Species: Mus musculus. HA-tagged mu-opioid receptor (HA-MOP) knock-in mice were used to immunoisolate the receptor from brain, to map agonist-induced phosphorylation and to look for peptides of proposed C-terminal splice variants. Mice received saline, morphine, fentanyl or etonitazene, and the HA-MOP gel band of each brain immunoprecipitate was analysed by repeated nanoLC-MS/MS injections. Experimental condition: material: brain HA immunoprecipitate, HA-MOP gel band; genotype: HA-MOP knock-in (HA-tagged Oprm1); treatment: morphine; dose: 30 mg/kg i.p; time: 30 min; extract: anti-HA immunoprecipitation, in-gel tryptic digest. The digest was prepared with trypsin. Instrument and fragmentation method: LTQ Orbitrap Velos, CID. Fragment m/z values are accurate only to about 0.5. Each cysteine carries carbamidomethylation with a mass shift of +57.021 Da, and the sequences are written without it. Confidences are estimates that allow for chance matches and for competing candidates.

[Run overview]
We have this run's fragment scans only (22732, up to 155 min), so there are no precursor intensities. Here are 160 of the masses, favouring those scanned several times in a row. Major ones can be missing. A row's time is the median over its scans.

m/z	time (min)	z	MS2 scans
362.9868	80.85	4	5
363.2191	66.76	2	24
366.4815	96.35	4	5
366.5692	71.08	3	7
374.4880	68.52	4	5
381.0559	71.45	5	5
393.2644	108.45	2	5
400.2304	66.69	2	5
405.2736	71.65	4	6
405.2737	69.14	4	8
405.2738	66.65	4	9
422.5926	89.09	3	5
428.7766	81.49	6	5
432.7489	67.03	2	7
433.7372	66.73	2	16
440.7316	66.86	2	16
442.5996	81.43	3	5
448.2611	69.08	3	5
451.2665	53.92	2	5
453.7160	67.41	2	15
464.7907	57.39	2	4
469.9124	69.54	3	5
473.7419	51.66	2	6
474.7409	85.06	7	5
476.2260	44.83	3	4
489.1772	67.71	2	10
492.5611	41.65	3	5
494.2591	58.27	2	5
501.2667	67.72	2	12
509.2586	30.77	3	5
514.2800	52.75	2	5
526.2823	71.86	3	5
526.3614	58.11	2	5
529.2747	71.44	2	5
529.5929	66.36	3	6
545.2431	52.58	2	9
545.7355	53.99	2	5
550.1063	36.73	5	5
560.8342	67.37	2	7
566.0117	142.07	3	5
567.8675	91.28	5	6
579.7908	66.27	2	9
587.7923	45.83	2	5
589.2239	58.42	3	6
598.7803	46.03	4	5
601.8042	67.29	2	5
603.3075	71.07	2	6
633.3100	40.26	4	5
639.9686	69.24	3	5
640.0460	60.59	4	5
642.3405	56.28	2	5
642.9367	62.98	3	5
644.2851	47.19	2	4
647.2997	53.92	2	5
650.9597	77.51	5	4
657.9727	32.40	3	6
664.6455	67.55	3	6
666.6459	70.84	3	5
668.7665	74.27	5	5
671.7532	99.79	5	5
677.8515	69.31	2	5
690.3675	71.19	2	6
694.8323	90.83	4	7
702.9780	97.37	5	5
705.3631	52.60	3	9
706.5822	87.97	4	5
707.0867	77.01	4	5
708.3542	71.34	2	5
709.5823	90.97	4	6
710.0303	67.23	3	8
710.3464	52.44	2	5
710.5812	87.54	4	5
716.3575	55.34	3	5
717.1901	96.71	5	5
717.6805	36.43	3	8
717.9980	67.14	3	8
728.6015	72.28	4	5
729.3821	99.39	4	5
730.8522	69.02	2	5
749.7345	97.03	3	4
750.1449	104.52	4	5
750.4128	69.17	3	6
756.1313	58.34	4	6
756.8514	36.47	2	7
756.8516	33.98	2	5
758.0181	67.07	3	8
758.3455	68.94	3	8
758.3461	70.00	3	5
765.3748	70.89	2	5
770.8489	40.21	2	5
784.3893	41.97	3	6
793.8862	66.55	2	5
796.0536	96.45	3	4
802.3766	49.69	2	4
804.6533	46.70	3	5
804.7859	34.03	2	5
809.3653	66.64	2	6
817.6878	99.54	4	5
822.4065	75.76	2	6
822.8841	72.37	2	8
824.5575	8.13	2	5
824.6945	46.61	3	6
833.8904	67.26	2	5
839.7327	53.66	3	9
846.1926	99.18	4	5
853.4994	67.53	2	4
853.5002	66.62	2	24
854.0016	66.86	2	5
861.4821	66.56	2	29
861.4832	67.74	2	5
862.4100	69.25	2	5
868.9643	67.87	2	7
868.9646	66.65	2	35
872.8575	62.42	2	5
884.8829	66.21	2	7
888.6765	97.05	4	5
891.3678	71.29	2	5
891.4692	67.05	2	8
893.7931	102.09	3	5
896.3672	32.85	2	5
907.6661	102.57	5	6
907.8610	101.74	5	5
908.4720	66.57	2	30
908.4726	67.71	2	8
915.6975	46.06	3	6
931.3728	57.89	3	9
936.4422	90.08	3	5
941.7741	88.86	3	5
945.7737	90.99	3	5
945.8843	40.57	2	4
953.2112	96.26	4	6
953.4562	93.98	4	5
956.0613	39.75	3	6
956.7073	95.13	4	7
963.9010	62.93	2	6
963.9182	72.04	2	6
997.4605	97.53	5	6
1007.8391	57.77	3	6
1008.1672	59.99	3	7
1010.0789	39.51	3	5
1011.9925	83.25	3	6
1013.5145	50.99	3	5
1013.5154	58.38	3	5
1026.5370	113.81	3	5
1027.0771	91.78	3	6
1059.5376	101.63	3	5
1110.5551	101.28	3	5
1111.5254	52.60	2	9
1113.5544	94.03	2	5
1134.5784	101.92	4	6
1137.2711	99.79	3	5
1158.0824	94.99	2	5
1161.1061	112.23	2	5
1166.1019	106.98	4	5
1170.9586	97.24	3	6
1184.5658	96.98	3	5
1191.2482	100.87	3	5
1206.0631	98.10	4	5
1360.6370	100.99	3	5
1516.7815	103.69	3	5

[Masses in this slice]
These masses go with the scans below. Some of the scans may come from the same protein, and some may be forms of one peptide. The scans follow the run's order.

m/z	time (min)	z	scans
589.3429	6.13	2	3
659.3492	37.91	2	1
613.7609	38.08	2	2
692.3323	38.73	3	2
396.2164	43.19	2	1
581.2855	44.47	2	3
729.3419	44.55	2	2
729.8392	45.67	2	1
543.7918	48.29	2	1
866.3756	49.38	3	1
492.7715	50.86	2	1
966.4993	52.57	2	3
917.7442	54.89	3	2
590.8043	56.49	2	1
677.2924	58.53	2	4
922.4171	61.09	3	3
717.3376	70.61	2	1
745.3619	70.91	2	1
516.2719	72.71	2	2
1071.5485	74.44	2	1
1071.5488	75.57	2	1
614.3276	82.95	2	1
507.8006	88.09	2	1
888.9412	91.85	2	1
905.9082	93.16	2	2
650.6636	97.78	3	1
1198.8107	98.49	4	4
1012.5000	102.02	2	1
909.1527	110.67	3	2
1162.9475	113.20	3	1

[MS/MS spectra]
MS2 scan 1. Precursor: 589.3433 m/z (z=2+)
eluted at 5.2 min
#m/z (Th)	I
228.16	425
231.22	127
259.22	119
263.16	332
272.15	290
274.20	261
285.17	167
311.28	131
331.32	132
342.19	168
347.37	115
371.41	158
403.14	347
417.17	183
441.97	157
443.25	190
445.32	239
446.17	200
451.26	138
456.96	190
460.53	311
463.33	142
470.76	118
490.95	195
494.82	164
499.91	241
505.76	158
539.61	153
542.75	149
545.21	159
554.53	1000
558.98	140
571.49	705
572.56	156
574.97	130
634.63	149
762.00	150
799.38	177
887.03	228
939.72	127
Match: no reliable match

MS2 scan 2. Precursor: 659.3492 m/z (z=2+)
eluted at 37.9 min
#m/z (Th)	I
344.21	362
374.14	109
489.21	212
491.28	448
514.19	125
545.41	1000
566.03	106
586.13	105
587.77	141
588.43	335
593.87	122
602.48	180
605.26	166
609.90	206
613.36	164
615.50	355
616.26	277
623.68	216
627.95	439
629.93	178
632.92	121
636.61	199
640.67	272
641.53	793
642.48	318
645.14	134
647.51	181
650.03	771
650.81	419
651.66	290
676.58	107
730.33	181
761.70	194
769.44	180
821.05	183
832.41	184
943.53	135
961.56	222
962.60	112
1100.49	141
Match: VEKEEDGTLVAK, 99%
From: Protein adenylyltransferase SelO, mitochondrial (Selenoo, Q9DBC0)
Peak assignments: y(10)²⁺ at 545.41, p-H2O²⁺ at 650.03, b(5) at 615.50, y(6) at 588.43, y(9) at 961.56, y(11)²⁺ at 609.90, y(8) at 832.41, b(6) at 730.33, b(7)-H2O at 769.44, b(10) at 1100.49, y(9)-H2O at 943.53, y(9) M+1 at 962.60

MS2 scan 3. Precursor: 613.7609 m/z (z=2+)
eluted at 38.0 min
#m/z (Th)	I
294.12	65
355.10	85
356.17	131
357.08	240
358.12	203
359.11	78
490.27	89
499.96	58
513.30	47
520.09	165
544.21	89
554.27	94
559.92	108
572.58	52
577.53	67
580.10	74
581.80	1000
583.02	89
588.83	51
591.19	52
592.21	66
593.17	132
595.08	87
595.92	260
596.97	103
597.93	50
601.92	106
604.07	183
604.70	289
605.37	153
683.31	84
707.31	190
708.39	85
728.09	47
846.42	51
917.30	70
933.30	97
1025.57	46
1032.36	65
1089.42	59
Match: HGDAYYPEM(+15.99)K, 99%
From: Serine/threonine-protein kinase PAK 5 (Pak5, Q8C015)
Peak assignments: p-H2O²⁺ at 604.70, b(6) at 707.31, b(8) at 933.30, b(5) at 544.21, b(6) M+1 at 708.39, y(5) at 683.31, y(7) at 917.30, y(8) at 1032.36, y(2) at 294.12, y(9) at 1089.42, y(6) at 846.42

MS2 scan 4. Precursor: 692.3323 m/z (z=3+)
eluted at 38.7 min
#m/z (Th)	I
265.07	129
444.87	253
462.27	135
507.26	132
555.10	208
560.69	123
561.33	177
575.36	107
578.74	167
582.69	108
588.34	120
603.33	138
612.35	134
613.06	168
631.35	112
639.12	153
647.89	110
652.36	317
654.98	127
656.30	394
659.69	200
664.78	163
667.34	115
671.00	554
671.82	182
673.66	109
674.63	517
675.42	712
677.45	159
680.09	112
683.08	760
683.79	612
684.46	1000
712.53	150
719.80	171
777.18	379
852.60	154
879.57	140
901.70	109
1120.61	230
Match: RLVHQNSASDDAEASM(+15.99)ISK, 90%
From: Cullin-1 (Cul1, Q9WTX6)
Peak assignments: y(6) at 652.36, b(10)²⁺ at 555.10, y(13)²⁺ at 664.78, y(8) at 852.60, b(13)²⁺ or y(14)-H2O²⁺ at 712.53, b(11)-H2O²⁺ at 603.33, b(12)²⁺ at 647.89

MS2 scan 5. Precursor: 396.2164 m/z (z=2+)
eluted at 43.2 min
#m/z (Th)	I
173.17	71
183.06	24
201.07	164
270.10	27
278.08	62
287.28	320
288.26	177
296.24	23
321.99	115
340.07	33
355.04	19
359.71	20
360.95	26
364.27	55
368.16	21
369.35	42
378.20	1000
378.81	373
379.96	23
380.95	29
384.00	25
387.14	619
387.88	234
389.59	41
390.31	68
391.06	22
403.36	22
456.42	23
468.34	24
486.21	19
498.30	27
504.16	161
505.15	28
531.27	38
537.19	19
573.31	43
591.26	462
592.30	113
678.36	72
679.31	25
Match: LSSTDLR, 98%
From: SH2 domain-containing protein 3C (Sh2d3c, Q9QZS8)
Peak assignments: p-H2O²⁺ at 387.14, y(5) at 591.26, y(5)-H2O²⁺ at 287.28, b(2) at 201.07, b(5) or y(4) at 504.16, y(5) M+1 at 592.30, y(6) at 678.36, a(2) at 173.17, y(5)-H2O at 573.31, y(6) M+1 at 679.31, b(2)-H2O at 183.06, y(3) at 403.36

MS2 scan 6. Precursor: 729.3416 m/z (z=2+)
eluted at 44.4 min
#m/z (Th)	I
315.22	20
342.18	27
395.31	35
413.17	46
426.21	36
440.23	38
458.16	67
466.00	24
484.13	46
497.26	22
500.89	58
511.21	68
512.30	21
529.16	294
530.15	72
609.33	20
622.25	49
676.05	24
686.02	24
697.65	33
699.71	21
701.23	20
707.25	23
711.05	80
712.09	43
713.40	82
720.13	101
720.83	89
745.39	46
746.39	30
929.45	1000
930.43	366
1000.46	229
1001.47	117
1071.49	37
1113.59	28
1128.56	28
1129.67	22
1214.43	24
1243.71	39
Match: AE(+14.02)DGAAPSPSSETPK, 85%; else anything else, 15%
From: Myristoylated alanine-rich C-kinase substrate (Marcks, P26645)
Peak assignments: y(9) at 929.45, y(9) M+1 at 930.43, b(6) at 529.16, y(10) at 1000.46, y(10) M+1 at 1001.47, p-H2O²⁺ at 720.13, b(8) at 713.40, b(6) M+1 at 530.15, b(6)-H2O at 511.21, b(5) at 458.16, y(10)²⁺ at 500.89, y(13)²⁺ at 622.25, y(7) at 745.39, y(13) at 1243.71, b(5)-H2O at 440.23, y(11) at 1071.49, b(12) at 1113.59, y(12) at 1128.56, b(13) at 1214.43, y(12) M+1 at 1129.67, b(6)-H2O M+1 at 512.30

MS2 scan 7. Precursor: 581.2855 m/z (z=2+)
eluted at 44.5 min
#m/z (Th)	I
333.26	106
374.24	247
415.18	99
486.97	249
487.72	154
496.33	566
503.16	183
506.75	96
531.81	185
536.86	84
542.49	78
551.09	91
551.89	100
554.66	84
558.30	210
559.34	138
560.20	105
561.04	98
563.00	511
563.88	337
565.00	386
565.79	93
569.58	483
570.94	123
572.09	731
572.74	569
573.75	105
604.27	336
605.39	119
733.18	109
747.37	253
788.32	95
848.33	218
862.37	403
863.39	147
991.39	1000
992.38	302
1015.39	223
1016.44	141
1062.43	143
Match: VAEDE(+14.02)TEAGVK, 85%; else anything else, 15%
From: Amino acid transporter heavy chain SLC3A2 (Slc3a2, P10852)
Peak assignments: y(9) at 991.39, p-H2O²⁺ at 572.09, y(9)²⁺ at 496.33, y(8) at 862.37, y(6) at 604.27, y(9) M+1 at 992.38, y(7) at 747.37, y(4) at 374.24, b(10) at 1015.39, b(5) at 558.30, y(10)²⁺ at 531.81, y(5) at 503.16, y(8) M+1 at 863.39, y(10) at 1062.43, b(10) M+1 at 1016.44, y(6) M+1 at 605.39, b(4) at 415.18, b(7) at 788.32

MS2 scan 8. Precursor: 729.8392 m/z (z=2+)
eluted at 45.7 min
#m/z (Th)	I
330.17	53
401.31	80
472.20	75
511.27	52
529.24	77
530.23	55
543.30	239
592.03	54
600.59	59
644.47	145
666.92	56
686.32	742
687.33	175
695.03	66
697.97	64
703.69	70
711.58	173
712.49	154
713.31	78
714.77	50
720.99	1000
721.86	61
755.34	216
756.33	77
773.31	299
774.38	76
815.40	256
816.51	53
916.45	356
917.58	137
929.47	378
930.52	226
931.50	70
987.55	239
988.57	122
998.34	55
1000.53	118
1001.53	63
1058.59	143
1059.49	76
Match: not identified

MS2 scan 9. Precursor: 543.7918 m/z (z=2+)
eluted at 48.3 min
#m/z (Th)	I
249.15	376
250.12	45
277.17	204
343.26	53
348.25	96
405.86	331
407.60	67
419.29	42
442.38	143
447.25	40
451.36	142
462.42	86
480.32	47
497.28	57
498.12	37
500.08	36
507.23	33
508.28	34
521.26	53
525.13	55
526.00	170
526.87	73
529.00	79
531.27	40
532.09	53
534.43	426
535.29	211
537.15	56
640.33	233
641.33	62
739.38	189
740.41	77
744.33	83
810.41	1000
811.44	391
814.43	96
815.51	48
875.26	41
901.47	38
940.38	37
Match: YIAVCHPVK, 99%
From: Mu-type opioid receptor (Oprm1, P42866) (or a close relative)
Peak assignments: y(7) at 810.41, p-H2O²⁺ at 534.43, y(7) M+1 at 811.44, a(2) at 249.15, y(7)²⁺ at 405.86, y(5) at 640.33, b(2) at 277.17, y(6) at 739.38, b(3) at 348.25, y(8)²⁺ at 462.42, b(6) at 744.33, y(6) M+1 at 740.41, y(5) M+1 at 641.33, y(3) at 343.26, y(4) at 480.32, a(4) at 419.29, b(4) at 447.25, b(8) at 940.38

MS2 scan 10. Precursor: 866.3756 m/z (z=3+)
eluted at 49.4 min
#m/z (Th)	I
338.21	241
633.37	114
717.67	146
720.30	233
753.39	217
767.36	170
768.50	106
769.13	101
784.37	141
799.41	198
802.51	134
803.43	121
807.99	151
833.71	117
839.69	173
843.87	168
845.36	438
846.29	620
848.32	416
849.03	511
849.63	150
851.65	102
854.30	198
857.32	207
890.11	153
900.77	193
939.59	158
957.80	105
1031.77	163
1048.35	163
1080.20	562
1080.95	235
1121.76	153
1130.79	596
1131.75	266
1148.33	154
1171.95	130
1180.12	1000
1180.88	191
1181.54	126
Match: THVTPM(+15.99)DEEENEVNHVSGGQESR, 90%
From: WD repeat-containing protein 48 (Wdr48, Q8BH57)
Peak assignments: y(21)²⁺ at 1180.12, y(20)²⁺ at 1130.79, y(19)²⁺ at 1080.20, b(3) at 338.21, y(7) at 720.30, y(16)²⁺ at 900.77, y(18)²⁺ at 1031.77, b(16)²⁺ at 939.59, b(15)²⁺ at 890.11, y(6) at 633.37, y(17)²⁺ at 957.80

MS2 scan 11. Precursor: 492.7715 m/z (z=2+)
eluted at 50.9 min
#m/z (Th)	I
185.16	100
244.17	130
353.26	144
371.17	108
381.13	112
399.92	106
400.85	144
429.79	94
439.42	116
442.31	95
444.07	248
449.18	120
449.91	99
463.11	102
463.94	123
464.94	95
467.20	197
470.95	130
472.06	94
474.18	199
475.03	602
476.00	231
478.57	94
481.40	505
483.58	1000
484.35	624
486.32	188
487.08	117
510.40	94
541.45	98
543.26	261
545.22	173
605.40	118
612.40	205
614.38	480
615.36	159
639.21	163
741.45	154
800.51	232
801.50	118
Match: SPSVAVAQ(+0.98)PK, 99%
From: Electrogenic aspartate/glutamate antiporter SLC25A12, mitochondrial (Slc25a12, Q8BH59)
Peak assignments: p-H2O²⁺ at 483.58, y(6) at 614.38, y(5) at 543.26, y(8) at 800.51, b(7) at 612.40, y(6) M+1 at 615.36, b(8) at 741.45, y(8)²⁺ at 400.85, b(4)-H2O at 353.26, y(2) or a(3) at 244.17, y(8) M+1 at 801.50, b(4) at 371.17, b(2) at 185.16, b(6) at 541.45, b(5) at 442.31

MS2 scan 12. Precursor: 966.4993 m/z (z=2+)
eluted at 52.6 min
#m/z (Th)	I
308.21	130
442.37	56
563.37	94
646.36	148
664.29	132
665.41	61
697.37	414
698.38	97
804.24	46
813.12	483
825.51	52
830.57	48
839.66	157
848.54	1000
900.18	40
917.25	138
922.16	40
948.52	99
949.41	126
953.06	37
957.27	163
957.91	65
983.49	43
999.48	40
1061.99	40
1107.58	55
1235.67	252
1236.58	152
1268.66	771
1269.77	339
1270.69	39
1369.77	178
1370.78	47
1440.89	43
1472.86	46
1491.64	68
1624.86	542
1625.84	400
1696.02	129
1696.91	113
Match: VHAPSATPSTSAQPASPVAR, 99%
From: SH2 domain-containing protein 3C (Sh2d3c, Q9QZS8)
Peak assignments: b(9) or y(18)²⁺ at 848.54, y(13) at 1268.66, y(17) at 1624.86, y(17)²⁺ at 813.12, y(7) at 697.37, y(17) M+1 at 1625.84, y(13) M+1 at 1269.77, b(13) at 1235.67, y(14) at 1369.77, p-H2O²⁺ at 957.27, y(18)-H2O²⁺ at 839.66, b(13) M+1 at 1236.58, b(7)-H2O at 646.36, y(19)²⁺ at 917.25, b(7) at 664.29, b(3) at 308.21, y(18) at 1696.02, b(10) at 949.41, y(18) M+1 at 1696.91, y(7) M+1 at 698.38, b(6) at 563.37, b(7) M+1 at 665.41, y(4) at 442.37, b(12) at 1107.58, y(8) at 825.51, b(9)-H2O at 830.57, y(14) M+1 at 1370.78, b(16)-H2O at 1472.86, y(15) at 1440.89, y(10) at 983.49

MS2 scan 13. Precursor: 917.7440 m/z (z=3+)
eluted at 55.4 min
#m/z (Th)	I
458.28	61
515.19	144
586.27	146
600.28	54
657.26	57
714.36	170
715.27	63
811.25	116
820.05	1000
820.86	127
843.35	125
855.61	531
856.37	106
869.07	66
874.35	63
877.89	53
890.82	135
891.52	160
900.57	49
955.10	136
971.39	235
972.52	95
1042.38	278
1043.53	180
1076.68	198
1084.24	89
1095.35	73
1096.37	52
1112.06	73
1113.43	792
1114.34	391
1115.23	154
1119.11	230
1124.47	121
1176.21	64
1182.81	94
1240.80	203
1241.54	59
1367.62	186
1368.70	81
Match: DEAAAAAGGEGAAAPGEQAGGAGAEGAAGGEPR, 90%
From: Myristoylated alanine-rich C-kinase substrate (Marcks, P26645)
Peak assignments: y(19)²⁺ at 820.05, b(14) at 1113.43, y(20)²⁺ or b(21)²⁺ at 855.61, b(14) M+1 at 1114.34, b(13) or y(12) at 1042.38, y(11) or b(12) at 971.39, b(28)²⁺ at 1119.11, b(31)²⁺ at 1240.80, y(26)²⁺ at 1076.68, y(8) or b(9) at 714.36, y(6) at 586.27, y(5) at 515.19, y(23)²⁺ or b(24)²⁺ at 955.10, y(21)²⁺ or b(22)²⁺ at 890.82, y(9) or b(10) at 843.35, y(29)²⁺ at 1182.81, y(27)²⁺ at 1112.06, b(14)-H2O at 1095.35, b(30)²⁺ at 1176.21, b(7) at 600.28, b(14)-H2O M+1 at 1096.37

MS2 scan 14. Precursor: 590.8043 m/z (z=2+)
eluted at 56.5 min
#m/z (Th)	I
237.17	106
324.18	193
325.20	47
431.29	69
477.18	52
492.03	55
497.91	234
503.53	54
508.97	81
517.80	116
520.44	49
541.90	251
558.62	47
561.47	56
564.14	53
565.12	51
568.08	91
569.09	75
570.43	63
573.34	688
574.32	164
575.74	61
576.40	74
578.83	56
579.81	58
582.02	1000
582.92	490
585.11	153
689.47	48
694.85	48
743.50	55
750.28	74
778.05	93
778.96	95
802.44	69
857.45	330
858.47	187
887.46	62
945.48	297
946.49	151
Match: WHNQALHFK, 99%
From: SH2 domain-containing protein 3C (Sh2d3c, Q9QZS8)
Peak assignments: p-H2O²⁺ at 582.02, y(7) at 857.45, y(8)²⁺ at 497.91, b(2) at 324.18, y(7) M+1 at 858.47, b(8)²⁺ at 517.80, b(6) at 750.28, y(3) at 431.29, b(7) at 887.46, y(6) at 743.50

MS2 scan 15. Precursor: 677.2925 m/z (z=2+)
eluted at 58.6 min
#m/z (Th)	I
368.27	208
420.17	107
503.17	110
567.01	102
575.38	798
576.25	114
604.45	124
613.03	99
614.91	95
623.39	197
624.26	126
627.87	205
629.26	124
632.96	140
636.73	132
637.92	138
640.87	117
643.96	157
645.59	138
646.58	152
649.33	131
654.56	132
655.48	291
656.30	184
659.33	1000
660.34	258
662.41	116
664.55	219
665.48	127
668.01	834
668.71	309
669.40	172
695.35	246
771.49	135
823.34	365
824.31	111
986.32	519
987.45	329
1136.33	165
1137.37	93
Match: GFYYQQM(+15.99)SDAK, 99%
From: Solute carrier family 7 member 14 (Slc7a14, Q8BXR1)
Peak assignments: b(5) at 659.33, p-H2O²⁺ at 668.01, y(9)²⁺ at 575.38, y(8) at 986.32, y(7) at 823.34, y(8) M+1 at 987.45, b(5) M+1 at 660.34, y(6) at 695.35, b(3) at 368.27, b(9) at 1136.33, y(7) M+1 at 824.31, a(4) at 503.17, y(4) at 420.17, b(9) M+1 at 1137.37

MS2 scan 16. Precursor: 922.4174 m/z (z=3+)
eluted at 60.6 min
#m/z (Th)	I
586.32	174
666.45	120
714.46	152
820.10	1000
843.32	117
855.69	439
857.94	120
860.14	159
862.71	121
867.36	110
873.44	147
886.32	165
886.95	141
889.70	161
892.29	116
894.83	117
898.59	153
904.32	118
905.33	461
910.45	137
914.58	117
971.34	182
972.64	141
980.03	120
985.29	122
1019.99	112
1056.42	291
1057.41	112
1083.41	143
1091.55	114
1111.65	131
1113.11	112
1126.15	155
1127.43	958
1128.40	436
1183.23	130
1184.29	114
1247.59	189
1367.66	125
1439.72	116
Match: DEAAAAAGGE(+14.02)GAAAPGEQAGGAGAEGAAGGEPR, 20%; else DE(+14.02)AAAAAGGEGAAAPGEQAGGAGAEGAAGGEPR, 10%; else anything else, 70%
From: Myristoylated alanine-rich C-kinase substrate (Marcks, P26645), if the peptide is right
Peak assignments, taking the likeliest candidate: y(19)²⁺ at 820.10, b(14) at 1127.43, y(20)²⁺ at 855.69, b(14) M+1 at 1128.40, b(13) at 1056.42, b(31)²⁺ at 1247.59, y(11) at 971.34, y(6) at 586.32, a(11) at 886.32, b(28)²⁺ at 1126.15, y(8) or b(9) at 714.46, y(26)²⁺ at 1083.41, b(30)²⁺ at 1183.23, b(12) at 985.29, b(21)²⁺ at 862.71, y(10) or b(11) at 914.58, y(9) at 843.32, b(13) M+1 at 1057.41

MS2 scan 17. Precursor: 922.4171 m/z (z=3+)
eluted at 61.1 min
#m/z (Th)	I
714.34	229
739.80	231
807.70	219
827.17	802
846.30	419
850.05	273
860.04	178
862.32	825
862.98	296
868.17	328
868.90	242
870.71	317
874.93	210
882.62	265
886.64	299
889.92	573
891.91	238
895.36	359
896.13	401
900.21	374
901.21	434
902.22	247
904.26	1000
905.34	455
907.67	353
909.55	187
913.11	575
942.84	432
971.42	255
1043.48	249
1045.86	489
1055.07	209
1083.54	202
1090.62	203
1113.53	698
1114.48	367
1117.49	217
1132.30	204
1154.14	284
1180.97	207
Match: DEAAAAAGGEGAAAPGE(+14.02)QAGGAGAEGAAGGEPR, 30%; else anything else, 70%
From: Myristoylated alanine-rich C-kinase substrate (Marcks, P26645), if the peptide is right
Peak assignments: y(20)²⁺ or b(21)²⁺ at 862.32, y(19)²⁺ at 827.17, b(14) at 1113.53, b(11) at 900.21, b(14) M+1 at 1114.48, y(11) or b(12) at 971.42, y(8) or b(9) at 714.34, y(25)²⁺ or b(26)²⁺ at 1055.07, b(27)²⁺ at 1090.62, y(26)²⁺ at 1083.54

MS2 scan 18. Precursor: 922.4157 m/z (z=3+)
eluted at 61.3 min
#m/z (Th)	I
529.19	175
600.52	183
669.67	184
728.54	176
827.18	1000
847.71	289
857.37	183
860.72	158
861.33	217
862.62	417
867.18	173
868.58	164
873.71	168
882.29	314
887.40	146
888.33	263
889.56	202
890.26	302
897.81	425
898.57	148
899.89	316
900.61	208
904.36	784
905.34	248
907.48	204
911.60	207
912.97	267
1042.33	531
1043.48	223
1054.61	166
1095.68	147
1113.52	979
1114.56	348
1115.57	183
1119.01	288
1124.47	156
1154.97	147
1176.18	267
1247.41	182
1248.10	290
Match: DEAAAAAGGEGAAAPGEQAGGAGAEGAAGGE(+14.02)PR, 35%; else anything else, 65%
From: Myristoylated alanine-rich C-kinase substrate (Marcks, P26645), if the peptide is right
Peak assignments: y(19)²⁺ or b(20)²⁺ at 827.18, y(13) at 1113.52, b(13) at 1042.33, y(21)²⁺ at 897.81, y(20)²⁺ at 862.62, y(13) M+1 at 1114.56, b(11)-H2O or b(22)-H2O²⁺ at 882.29, y(27)²⁺ or b(28)²⁺ at 1119.01, b(30)²⁺ at 1176.18, b(13) M+1 at 1043.48, y(9) at 857.37, y(6) or b(7) at 600.52, b(31)²⁺ at 1247.41, y(8) at 728.54, y(5) or b(6) at 529.19, y(28)²⁺ at 1154.97

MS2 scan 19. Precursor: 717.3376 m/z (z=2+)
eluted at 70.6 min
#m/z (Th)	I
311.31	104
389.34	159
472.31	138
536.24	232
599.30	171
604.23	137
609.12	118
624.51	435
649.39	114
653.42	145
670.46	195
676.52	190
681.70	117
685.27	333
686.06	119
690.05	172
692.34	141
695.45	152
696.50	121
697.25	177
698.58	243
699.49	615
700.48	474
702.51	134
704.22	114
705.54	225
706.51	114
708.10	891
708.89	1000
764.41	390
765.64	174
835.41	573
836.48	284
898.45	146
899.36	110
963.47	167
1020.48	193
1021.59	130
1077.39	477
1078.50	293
Match: ADGLGGQADLM(+15.99)AE(+14.02)R, 85%; else anything else, 15%
From: Synaptic vesicle glycoprotein 2B (Sv2b, Q8BG39)
Peak assignments: p-H2O²⁺ at 708.10, y(7) at 835.41, y(10) at 1077.39, y(12)²⁺ at 624.51, y(6) at 764.41, y(10) M+1 at 1078.50, y(7) M+1 at 836.48, y(4) at 536.24, b(8) at 670.46, y(9) at 1020.48, b(7) at 599.30, y(8) at 963.47, y(3) at 389.34, b(10) at 898.45, y(9) M+1 at 1021.59, y(5) at 649.39

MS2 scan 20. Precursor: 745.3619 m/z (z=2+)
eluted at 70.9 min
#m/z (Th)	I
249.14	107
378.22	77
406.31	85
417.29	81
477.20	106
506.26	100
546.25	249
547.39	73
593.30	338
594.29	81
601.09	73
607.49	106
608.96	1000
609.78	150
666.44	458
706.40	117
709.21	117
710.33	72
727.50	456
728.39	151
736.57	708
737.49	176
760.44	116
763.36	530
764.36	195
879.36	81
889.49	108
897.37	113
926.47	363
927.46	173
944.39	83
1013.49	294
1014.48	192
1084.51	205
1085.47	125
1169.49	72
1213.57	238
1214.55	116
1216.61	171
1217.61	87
Match: YLEASYGLSQGSSK, 99%
From: SH2 domain-containing protein 3C (Sh2d3c, Q9QZS8)
Peak assignments: p-H2O²⁺ at 736.57, y(8) at 763.36, b(6) at 727.50, y(9) at 926.47, y(6) at 593.30, y(10) at 1013.49, b(5)-H2O at 546.25, y(12) at 1213.57, y(11) at 1084.51, y(8) M+1 at 764.36, y(10) M+1 at 1014.48, y(9) M+1 at 927.46, b(6) M+1 at 728.39, y(11) M+1 at 1085.47, b(6)-H2O at 709.21, y(7) at 706.40, y(12) M+1 at 1214.55, b(8) at 897.37, a(2) at 249.14, y(12)²⁺ at 607.49, b(4) at 477.20, y(5) at 506.26, b(3) at 406.31, b(8)-H2O at 879.36, y(6) M+1 at 594.29, b(5)-H2O M+1 at 547.39, b(11) at 1169.49

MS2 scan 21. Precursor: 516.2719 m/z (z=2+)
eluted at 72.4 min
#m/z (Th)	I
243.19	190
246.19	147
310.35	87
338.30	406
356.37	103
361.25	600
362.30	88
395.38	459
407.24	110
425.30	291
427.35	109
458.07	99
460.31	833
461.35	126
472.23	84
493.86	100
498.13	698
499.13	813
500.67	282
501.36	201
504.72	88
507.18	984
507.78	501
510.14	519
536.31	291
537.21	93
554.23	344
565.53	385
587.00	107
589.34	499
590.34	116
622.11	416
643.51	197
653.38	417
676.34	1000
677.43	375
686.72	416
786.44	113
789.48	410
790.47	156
Match: ELLSEVDAR, 99%
From: SH2 domain-containing protein 3C (Sh2d3c, Q9QZS8)
Peak assignments: y(6) at 676.34, p-H2O²⁺ at 507.18, y(4) at 460.31, y(3) at 361.25, y(5) at 589.34, y(7)²⁺ at 395.38, b(6)-H2O at 653.38, y(7) at 789.48, b(3)-H2O at 338.30, y(6) M+1 at 677.43, b(4)-H2O at 425.30, b(2) at 243.19, y(7) M+1 at 790.47, y(2) at 246.19, y(4) M+1 at 461.35, y(5) M+1 at 590.34, b(7) at 786.44, b(3) at 356.37, y(3) M+1 at 362.30

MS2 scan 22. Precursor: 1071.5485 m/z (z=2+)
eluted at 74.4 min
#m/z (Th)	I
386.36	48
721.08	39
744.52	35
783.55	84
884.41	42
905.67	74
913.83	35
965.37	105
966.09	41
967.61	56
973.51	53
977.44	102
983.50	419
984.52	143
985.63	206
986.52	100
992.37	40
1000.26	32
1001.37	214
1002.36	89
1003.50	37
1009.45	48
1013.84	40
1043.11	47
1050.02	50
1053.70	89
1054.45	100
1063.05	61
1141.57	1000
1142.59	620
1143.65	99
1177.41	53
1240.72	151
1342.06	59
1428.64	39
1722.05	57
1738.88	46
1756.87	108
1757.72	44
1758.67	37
Match: ATPATE(+14.02)ESTVPATQSSALPAAK, 20%; else ATPATEE(+14.02)STVPATQSSALPAAK, 20%; else anything else, 60%
From: CaM kinase-like vesicle-associated protein (Camkv, Q3UHL1), if the peptide is right
Peak assignments, taking the likeliest candidate: y(12) at 1141.57, y(12) M+1 at 1142.59, b(10)-H2O at 983.50, b(10) at 1001.37, y(20)²⁺ at 985.63, y(13) at 1240.72, b(10)-H2O M+1 at 984.52, b(18) at 1756.87, b(10) M+1 at 1002.36, y(4) at 386.36, b(18)-H2O at 1738.88, b(18) M+1 at 1757.72, b(9)-H2O at 884.41, y(15) at 1428.64, y(8) at 744.52

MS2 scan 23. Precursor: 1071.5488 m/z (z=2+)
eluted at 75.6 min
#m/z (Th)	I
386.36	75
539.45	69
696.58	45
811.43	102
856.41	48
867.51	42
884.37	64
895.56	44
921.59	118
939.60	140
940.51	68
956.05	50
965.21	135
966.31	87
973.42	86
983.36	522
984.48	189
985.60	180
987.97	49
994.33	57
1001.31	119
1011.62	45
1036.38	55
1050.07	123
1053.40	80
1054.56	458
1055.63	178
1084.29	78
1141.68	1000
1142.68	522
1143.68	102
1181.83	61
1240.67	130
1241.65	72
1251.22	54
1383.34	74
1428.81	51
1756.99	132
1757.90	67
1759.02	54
Match: ATPATEE(+14.02)STVPATQSSALPAAK, 20%; else ATPATE(+14.02)ESTVPATQSSALPAAK, 20%; else anything else, 60%
From: CaM kinase-like vesicle-associated protein (Camkv, Q3UHL1), if the peptide is right
Peak assignments, taking the likeliest candidate: y(12) at 1141.68, b(10)-H2O at 983.36, y(12) M+1 at 1142.68, b(10)-H2O M+1 at 984.48, b(18) at 1756.99, y(13) at 1240.67, b(10) at 1001.31, y(10) or a(10) at 973.42, y(4) at 386.36, y(13) M+1 at 1241.65, b(18) M+1 at 1757.90, b(9)-H2O at 884.37, y(21)²⁺ at 1036.38, y(15) at 1428.81, b(7)-H2O at 696.58

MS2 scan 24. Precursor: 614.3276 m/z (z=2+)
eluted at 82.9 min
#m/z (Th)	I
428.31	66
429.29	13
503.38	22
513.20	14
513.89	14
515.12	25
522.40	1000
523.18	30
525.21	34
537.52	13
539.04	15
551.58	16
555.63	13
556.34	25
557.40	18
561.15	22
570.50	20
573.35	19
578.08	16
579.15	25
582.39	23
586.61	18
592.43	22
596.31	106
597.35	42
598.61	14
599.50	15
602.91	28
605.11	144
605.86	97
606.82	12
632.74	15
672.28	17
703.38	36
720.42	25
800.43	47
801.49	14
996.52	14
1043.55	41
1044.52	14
Match: ALPDGAFQPVGR, 99%
From: Chondroadherin-like protein (Chadl, E9Q7T7)
Peak assignments: y(10)²⁺ at 522.40, p-H2O²⁺ at 605.11, y(4) at 428.31, b(8) at 800.43, y(10) at 1043.55, y(6) at 703.38, b(6) at 525.21, y(5) at 556.34, b(8) M+1 at 801.49, y(10) M+1 at 1044.52, y(4) M+1 at 429.29

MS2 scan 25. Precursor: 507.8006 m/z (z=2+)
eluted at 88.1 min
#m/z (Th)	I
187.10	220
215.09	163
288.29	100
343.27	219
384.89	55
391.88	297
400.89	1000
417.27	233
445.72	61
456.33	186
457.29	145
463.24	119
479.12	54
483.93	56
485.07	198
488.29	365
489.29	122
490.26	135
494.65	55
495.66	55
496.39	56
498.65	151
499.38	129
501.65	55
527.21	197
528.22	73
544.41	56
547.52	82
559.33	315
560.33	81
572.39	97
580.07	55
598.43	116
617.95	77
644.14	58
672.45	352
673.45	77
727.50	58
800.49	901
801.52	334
Match: TIQLAAELR, 99%
From: SH2 domain-containing protein 3C (Sh2d3c, Q9QZS8)
Peak assignments: y(7)²⁺ at 400.89, y(7) at 800.49, y(4) at 488.29, y(6) at 672.45, y(7) M+1 at 801.52, y(5) at 559.33, y(7)-H2O²⁺ at 391.88, y(3) at 417.27, a(2) at 187.10, b(3) at 343.27, b(5) at 527.21, b(4) at 456.33, b(2) at 215.09, p-H2O²⁺ at 498.65, y(4) M+1 at 489.29, b(6) at 598.43, y(2) at 288.29, y(5) M+1 at 560.33, y(6) M+1 at 673.45, b(5) M+1 at 528.22, b(7) at 727.50

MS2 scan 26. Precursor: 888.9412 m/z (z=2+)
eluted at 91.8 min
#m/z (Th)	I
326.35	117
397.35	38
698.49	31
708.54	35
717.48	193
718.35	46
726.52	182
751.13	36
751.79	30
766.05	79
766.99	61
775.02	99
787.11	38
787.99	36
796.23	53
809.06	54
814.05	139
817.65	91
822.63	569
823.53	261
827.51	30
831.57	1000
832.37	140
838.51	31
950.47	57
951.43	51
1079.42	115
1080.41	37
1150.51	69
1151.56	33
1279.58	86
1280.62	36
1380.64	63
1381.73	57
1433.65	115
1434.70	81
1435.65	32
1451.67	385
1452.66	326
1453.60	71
Match: TNHQLENLEAETAPLP, 99%
From: Mu-type opioid receptor (Oprm1, P42866)
Peak assignments: b(15)²⁺ at 831.57, b(15)-H2O²⁺ at 822.63, b(13) at 1451.67, b(13) M+1 at 1452.66, b(13)-H2O²⁺ at 717.48, b(13)²⁺ at 726.52, y(3) at 326.35, b(9) at 1079.42, b(13)-H2O at 1433.65, b(14)²⁺ at 775.02, b(11) at 1279.58, b(13)-H2O M+1 at 1434.70, b(10) at 1150.51, b(12) at 1380.64, b(12) M+1 at 1381.73, b(8) at 950.47, y(4) at 397.35, b(9) M+1 at 1080.41, b(11) M+1 at 1280.62, b(10) M+1 at 1151.56, y(7) at 698.49, y(15)²⁺ at 838.51, y(8) at 827.51

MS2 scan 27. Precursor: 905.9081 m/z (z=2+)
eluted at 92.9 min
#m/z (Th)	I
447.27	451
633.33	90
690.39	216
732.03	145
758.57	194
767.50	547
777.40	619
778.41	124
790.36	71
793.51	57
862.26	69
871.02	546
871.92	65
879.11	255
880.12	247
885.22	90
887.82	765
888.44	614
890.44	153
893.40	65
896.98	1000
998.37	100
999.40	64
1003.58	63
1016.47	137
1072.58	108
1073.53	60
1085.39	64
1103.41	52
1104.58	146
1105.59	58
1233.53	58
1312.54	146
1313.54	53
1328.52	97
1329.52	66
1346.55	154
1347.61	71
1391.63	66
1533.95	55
Match: no confident match

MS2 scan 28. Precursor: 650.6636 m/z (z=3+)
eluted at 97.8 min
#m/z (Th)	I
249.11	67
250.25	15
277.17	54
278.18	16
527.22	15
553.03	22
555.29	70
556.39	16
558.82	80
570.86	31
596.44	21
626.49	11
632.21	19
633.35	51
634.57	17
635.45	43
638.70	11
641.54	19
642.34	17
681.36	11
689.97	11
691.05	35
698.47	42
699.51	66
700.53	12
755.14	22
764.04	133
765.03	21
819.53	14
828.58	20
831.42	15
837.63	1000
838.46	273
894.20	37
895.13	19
Match: YLFEQESFDHVPALVR, 99%
From: SH2 domain-containing protein 3C (Sh2d3c, Q9QZS8)
Peak assignments: y(14)²⁺ at 837.63, y(13)²⁺ at 764.04, y(14)³⁺ at 558.82, y(5) at 555.29, a(2) at 249.11, y(12)²⁺ at 699.51, b(2) at 277.17, y(11)²⁺ at 635.45, b(11)²⁺ at 698.47, y(15)²⁺ at 894.20, y(10)²⁺ at 570.86, y(15)³⁺ at 596.44, y(5) M+1 at 556.39

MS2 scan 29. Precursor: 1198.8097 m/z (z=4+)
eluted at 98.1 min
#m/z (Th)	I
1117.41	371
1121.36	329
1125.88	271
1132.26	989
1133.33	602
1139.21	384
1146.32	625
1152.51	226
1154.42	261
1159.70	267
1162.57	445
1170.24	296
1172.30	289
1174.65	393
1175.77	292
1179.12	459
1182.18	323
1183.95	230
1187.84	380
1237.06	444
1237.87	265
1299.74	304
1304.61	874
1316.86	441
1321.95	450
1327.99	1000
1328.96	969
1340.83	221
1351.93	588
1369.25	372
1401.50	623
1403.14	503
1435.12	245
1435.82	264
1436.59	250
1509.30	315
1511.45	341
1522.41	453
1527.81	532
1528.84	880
Match: no confident match

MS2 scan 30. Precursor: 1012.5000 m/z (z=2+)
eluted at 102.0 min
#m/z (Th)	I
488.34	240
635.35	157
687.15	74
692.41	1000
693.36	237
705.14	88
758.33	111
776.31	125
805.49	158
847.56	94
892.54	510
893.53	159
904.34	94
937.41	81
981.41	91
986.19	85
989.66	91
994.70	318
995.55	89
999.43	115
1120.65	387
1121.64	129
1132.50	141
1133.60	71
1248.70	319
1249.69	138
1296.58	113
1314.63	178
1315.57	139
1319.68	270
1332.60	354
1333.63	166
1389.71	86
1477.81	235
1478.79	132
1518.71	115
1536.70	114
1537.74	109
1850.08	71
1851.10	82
Match: DSQSEGTAQLDSIGFSIIR, 99%
From: Rho GTPase-activating protein 26 (Arhgap26, Q6ZQ82)
Peak assignments: y(6) at 692.41, y(8) at 892.54, y(10) at 1120.65, b(13) at 1332.60, y(11) at 1248.70, y(12) at 1319.68, y(4) at 488.34, y(6) M+1 at 693.36, y(14) at 1477.81, b(13)-H2O at 1314.63, b(13) M+1 at 1333.63, y(8) M+1 at 893.53, y(7) at 805.49, y(5) at 635.35, b(11) at 1132.50, y(11) M+1 at 1249.69, y(14) M+1 at 1478.79, y(10) M+1 at 1121.64, b(8) at 776.31, b(15)-H2O at 1518.71, b(10)-H2O at 999.43, b(15) at 1536.70, b(8)-H2O at 758.33, b(15) M+1 at 1537.74, y(16)²⁺ at 847.56, b(9) at 904.34, b(7) at 705.14, b(14) at 1389.71, b(18) M+1 at 1851.10, b(7)-H2O at 687.15, b(11) M+1 at 1133.60, b(18) at 1850.08

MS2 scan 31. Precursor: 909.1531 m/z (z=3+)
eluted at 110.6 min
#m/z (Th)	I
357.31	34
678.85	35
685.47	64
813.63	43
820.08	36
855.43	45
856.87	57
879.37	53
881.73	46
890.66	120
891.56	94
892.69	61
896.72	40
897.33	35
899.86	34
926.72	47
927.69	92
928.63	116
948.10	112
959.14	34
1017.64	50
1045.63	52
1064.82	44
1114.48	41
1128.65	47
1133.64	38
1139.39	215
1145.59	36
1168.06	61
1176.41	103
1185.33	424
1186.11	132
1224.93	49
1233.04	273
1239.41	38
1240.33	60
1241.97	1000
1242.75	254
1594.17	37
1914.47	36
Match: TFTVPVVEATSSFNLATFQSQLIPK, 90%
From: SH2 domain-containing protein 3C (Sh2d3c, Q9QZS8)
Peak assignments: b(23)²⁺ at 1241.97, b(22)²⁺ at 1185.33, b(23)-H2O²⁺ or b(23)-NH3²⁺ at 1233.04, y(21)²⁺ at 1139.39, b(18)-H2O²⁺ at 948.10, b(22)-H2O²⁺ at 1176.41, y(6) at 685.47, b(10) at 1045.63, a(10) at 1017.64, b(21)²⁺ at 1128.65, b(8)-H2O at 855.43, b(20)²⁺ at 1064.82, y(7) at 813.63, y(23)²⁺ at 1239.41, y(3) at 357.31

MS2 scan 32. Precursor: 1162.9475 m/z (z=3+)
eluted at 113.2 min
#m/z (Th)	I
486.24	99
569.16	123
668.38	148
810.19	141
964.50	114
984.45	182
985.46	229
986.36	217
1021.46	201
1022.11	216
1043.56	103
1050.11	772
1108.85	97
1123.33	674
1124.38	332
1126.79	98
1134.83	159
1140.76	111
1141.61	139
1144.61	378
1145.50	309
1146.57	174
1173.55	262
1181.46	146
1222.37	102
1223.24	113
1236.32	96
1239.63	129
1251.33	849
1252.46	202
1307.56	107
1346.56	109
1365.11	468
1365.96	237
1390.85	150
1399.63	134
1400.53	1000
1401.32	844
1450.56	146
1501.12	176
Match: QNLMTVANLGVVFGPTLLRPQ(+0.98)EETVAAIM(+15.99)DIK with an M+1 precursor, 60%; else anything else, 40%
From: Rho GTPase-activating protein 26 (Arhgap26, Q6ZQ82), if the peptide is right
Peak assignments: y(26)²⁺ at 1400.53, y(23)²⁺ at 1251.33, y(19)²⁺ at 1050.11, y(20)²⁺ at 1123.33, y(25)²⁺ at 1365.11, y(21)²⁺ at 1173.55, b(9) at 985.46, y(18)²⁺ at 1021.46, b(26)²⁺ at 1390.85, b(11) at 1141.61, y(24)²⁺ at 1307.56

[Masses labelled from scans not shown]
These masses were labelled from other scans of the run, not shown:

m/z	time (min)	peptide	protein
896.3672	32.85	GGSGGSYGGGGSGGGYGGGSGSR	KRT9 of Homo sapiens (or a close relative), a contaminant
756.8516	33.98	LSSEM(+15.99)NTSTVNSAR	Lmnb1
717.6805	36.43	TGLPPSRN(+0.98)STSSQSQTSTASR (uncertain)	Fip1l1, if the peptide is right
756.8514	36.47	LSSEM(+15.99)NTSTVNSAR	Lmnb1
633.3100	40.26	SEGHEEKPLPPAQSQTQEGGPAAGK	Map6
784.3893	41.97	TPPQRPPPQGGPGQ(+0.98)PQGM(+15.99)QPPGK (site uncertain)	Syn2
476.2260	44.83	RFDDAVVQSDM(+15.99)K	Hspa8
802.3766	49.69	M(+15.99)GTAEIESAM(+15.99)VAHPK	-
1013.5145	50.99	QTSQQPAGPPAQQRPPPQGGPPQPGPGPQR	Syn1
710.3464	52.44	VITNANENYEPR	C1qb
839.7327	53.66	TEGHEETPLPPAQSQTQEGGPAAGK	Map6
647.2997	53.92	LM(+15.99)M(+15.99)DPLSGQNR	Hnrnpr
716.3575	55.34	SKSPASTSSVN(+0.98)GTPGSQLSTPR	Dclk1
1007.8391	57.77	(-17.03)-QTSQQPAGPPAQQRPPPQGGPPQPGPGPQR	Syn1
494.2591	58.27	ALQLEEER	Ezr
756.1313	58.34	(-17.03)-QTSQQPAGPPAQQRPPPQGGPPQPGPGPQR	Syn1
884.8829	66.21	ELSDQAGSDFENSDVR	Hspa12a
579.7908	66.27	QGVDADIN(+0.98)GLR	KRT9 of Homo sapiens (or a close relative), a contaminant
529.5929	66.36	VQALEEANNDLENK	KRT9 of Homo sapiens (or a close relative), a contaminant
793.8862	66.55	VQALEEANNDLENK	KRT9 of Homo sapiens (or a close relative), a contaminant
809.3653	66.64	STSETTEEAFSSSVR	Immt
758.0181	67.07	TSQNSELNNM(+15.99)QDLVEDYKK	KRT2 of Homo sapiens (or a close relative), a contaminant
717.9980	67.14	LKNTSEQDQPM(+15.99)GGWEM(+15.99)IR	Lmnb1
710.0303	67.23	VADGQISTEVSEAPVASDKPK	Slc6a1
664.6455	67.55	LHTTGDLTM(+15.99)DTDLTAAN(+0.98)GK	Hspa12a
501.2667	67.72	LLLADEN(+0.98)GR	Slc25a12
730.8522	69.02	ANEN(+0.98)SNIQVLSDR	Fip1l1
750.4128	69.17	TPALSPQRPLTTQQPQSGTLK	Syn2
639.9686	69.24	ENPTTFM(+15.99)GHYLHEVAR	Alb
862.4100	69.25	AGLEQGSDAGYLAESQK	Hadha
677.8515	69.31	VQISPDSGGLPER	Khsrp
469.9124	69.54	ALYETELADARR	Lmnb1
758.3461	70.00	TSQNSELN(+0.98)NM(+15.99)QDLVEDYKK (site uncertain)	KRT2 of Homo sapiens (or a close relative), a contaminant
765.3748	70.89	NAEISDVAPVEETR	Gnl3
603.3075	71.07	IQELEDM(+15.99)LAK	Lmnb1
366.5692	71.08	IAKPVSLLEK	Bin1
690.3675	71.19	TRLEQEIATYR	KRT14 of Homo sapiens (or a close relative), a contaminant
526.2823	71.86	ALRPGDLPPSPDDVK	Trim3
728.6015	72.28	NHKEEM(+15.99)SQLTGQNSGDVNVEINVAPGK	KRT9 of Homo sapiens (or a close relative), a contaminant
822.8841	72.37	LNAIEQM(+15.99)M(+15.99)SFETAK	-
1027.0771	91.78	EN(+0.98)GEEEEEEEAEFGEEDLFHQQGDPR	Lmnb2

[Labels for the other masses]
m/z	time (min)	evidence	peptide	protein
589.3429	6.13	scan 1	unlabelled	-
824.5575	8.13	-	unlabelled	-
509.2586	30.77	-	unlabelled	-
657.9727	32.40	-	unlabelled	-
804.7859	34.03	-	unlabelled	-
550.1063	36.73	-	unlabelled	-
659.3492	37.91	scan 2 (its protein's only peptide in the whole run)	VEKEEDGTLVAK	Selenoo (rests on one peptide)
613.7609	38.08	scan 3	HGDAYYPEM(+15.99)K	Pak5
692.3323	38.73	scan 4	RLVHQNSASDDAEASM(+15.99)ISK	Cul1
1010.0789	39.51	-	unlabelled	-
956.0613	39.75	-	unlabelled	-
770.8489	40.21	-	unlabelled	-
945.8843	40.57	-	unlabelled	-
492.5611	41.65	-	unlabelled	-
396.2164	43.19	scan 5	LSSTDLR	Sh2d3c
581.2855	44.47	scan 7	VAEDE(+14.02)TEAGVK	Slc3a2
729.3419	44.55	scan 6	AE(+14.02)DGAAPSPSSETPK	Marcks
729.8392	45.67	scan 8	unlabelled	-
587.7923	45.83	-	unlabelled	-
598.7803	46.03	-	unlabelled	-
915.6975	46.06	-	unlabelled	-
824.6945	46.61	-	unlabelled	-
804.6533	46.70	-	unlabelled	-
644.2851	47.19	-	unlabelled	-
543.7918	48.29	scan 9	YIAVCHPVK	Oprm1 (or a close relative)
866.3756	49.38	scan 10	THVTPM(+15.99)DEEENEVNHVSGGQESR	Wdr48
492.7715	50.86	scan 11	SPSVAVAQ(+0.98)PK	Slc25a12
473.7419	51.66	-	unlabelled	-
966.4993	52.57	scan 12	VHAPSATPSTSAQPASPVAR	Sh2d3c
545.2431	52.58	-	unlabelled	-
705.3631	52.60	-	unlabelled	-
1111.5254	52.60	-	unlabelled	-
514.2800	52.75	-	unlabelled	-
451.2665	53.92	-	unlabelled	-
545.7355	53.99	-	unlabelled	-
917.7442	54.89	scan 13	DEAAAAAGGEGAAAPGEQAGGAGAEGAAGGEPR	Marcks
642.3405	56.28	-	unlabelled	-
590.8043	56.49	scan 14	WHNQALHFK	Sh2d3c
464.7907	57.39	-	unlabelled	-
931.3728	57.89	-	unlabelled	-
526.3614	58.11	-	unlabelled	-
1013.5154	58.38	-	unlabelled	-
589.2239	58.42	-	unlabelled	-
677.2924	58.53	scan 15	GFYYQQM(+15.99)SDAK	Slc7a14
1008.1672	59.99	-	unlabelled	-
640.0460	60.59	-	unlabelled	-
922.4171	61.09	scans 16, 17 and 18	DEAAAAAGGEGAAAPGEQAGGAGAEGAAGGE(+14.02)PR (only a guess)	Marcks, if the peptide is right
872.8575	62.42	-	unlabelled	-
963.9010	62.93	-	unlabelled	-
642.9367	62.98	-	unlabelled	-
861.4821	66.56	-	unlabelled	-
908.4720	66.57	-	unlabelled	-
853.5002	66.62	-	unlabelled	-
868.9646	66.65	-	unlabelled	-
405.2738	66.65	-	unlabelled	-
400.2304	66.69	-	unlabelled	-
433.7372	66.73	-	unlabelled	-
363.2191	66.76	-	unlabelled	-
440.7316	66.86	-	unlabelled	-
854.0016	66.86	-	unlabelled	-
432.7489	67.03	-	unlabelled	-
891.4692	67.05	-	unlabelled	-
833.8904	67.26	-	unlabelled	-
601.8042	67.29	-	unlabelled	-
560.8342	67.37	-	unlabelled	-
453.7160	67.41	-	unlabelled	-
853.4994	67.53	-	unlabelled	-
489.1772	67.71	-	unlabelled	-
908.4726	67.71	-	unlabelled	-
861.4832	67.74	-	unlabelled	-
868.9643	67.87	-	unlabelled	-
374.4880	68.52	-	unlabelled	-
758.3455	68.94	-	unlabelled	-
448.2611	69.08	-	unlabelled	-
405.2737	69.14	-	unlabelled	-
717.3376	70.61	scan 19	ADGLGGQADLM(+15.99)AE(+14.02)R	Sv2b
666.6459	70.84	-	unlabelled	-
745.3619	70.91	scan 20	YLEASYGLSQGSSK	Sh2d3c
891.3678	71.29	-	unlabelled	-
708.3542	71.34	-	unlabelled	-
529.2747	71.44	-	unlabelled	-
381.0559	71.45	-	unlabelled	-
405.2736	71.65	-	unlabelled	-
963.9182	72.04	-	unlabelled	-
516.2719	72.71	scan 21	ELLSEVDAR	Sh2d3c
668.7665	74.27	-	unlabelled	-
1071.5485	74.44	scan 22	ATPATE(+14.02)ESTVPATQSSALPAAK (only a guess)	Camkv, if the peptide is right
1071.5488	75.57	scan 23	ATPATEE(+14.02)STVPATQSSALPAAK (only a guess)	Camkv, if the peptide is right
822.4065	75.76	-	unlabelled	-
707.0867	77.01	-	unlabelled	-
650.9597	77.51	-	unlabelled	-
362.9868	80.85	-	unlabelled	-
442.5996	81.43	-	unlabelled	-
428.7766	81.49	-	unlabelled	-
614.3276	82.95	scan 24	ALPDGAFQPVGR	Chadl
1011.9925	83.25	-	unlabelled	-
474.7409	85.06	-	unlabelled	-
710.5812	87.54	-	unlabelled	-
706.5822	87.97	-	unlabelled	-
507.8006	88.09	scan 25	TIQLAAELR	Sh2d3c
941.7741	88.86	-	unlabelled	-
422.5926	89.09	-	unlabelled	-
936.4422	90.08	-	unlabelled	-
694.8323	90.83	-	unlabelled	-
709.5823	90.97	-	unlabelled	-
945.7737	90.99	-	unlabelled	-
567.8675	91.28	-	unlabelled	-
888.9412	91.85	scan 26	TNHQLENLEAETAPLP	Oprm1
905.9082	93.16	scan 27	unlabelled	-
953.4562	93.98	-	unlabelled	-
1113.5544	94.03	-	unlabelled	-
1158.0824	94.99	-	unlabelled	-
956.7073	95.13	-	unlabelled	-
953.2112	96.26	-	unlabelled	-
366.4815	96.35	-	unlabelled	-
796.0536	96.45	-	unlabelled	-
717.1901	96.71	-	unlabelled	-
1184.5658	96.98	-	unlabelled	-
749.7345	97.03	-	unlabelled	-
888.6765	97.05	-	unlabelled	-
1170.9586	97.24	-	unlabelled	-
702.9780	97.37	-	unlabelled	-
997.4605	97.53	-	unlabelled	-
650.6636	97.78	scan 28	YLFEQESFDHVPALVR	Sh2d3c
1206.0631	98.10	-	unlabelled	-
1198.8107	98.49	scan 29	unlabelled	-
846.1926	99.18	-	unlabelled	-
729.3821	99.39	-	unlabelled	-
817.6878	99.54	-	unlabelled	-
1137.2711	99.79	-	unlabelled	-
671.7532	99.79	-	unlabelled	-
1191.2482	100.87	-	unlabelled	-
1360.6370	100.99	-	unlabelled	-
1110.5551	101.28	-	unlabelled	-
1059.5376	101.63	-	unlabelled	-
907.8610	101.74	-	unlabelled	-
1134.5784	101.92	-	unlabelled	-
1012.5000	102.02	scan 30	DSQSEGTAQLDSIGFSIIR	Arhgap26
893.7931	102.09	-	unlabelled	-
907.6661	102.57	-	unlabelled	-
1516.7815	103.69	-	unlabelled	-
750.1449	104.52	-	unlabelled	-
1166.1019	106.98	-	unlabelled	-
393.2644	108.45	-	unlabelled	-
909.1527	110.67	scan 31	TFTVPVVEATSSFNLATFQSQLIPK	Sh2d3c
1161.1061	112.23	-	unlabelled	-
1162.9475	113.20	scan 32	QNLMTVANLGVVFGPTLLRPQ(+0.98)EETVAAIM(+15.99)DIK with an M+1 precursor (uncertain)	Arhgap26, if the peptide is right
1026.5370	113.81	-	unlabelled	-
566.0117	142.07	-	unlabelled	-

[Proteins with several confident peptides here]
- Scans 5, 12, 14, 20, 21, 25, 28 and 31: 8 peptides of SH2 domain-containing protein 3C (Sh2d3c, Q9QZS8). These scans cover residues 205-211, 253-261, 278-293, 322-335, 420-439, 535-559, 574-582 and 662-670 of its 854 residues.
- Scans 6 and 13: 2 peptides of Myristoylated alanine-rich C-kinase substrate (Marcks, P26645). These scans cover residues 131-145 and 187-219 of its 309 residues. Scans 16, 17 and 18 may belong here too.
- Scans 9 and 26: 2 peptides of Mu-type opioid receptor (Oprm1, P42866). These scans cover residues 166-174 and 383-398 of its 398 residues. 1 of the peptides could also come from a close relative.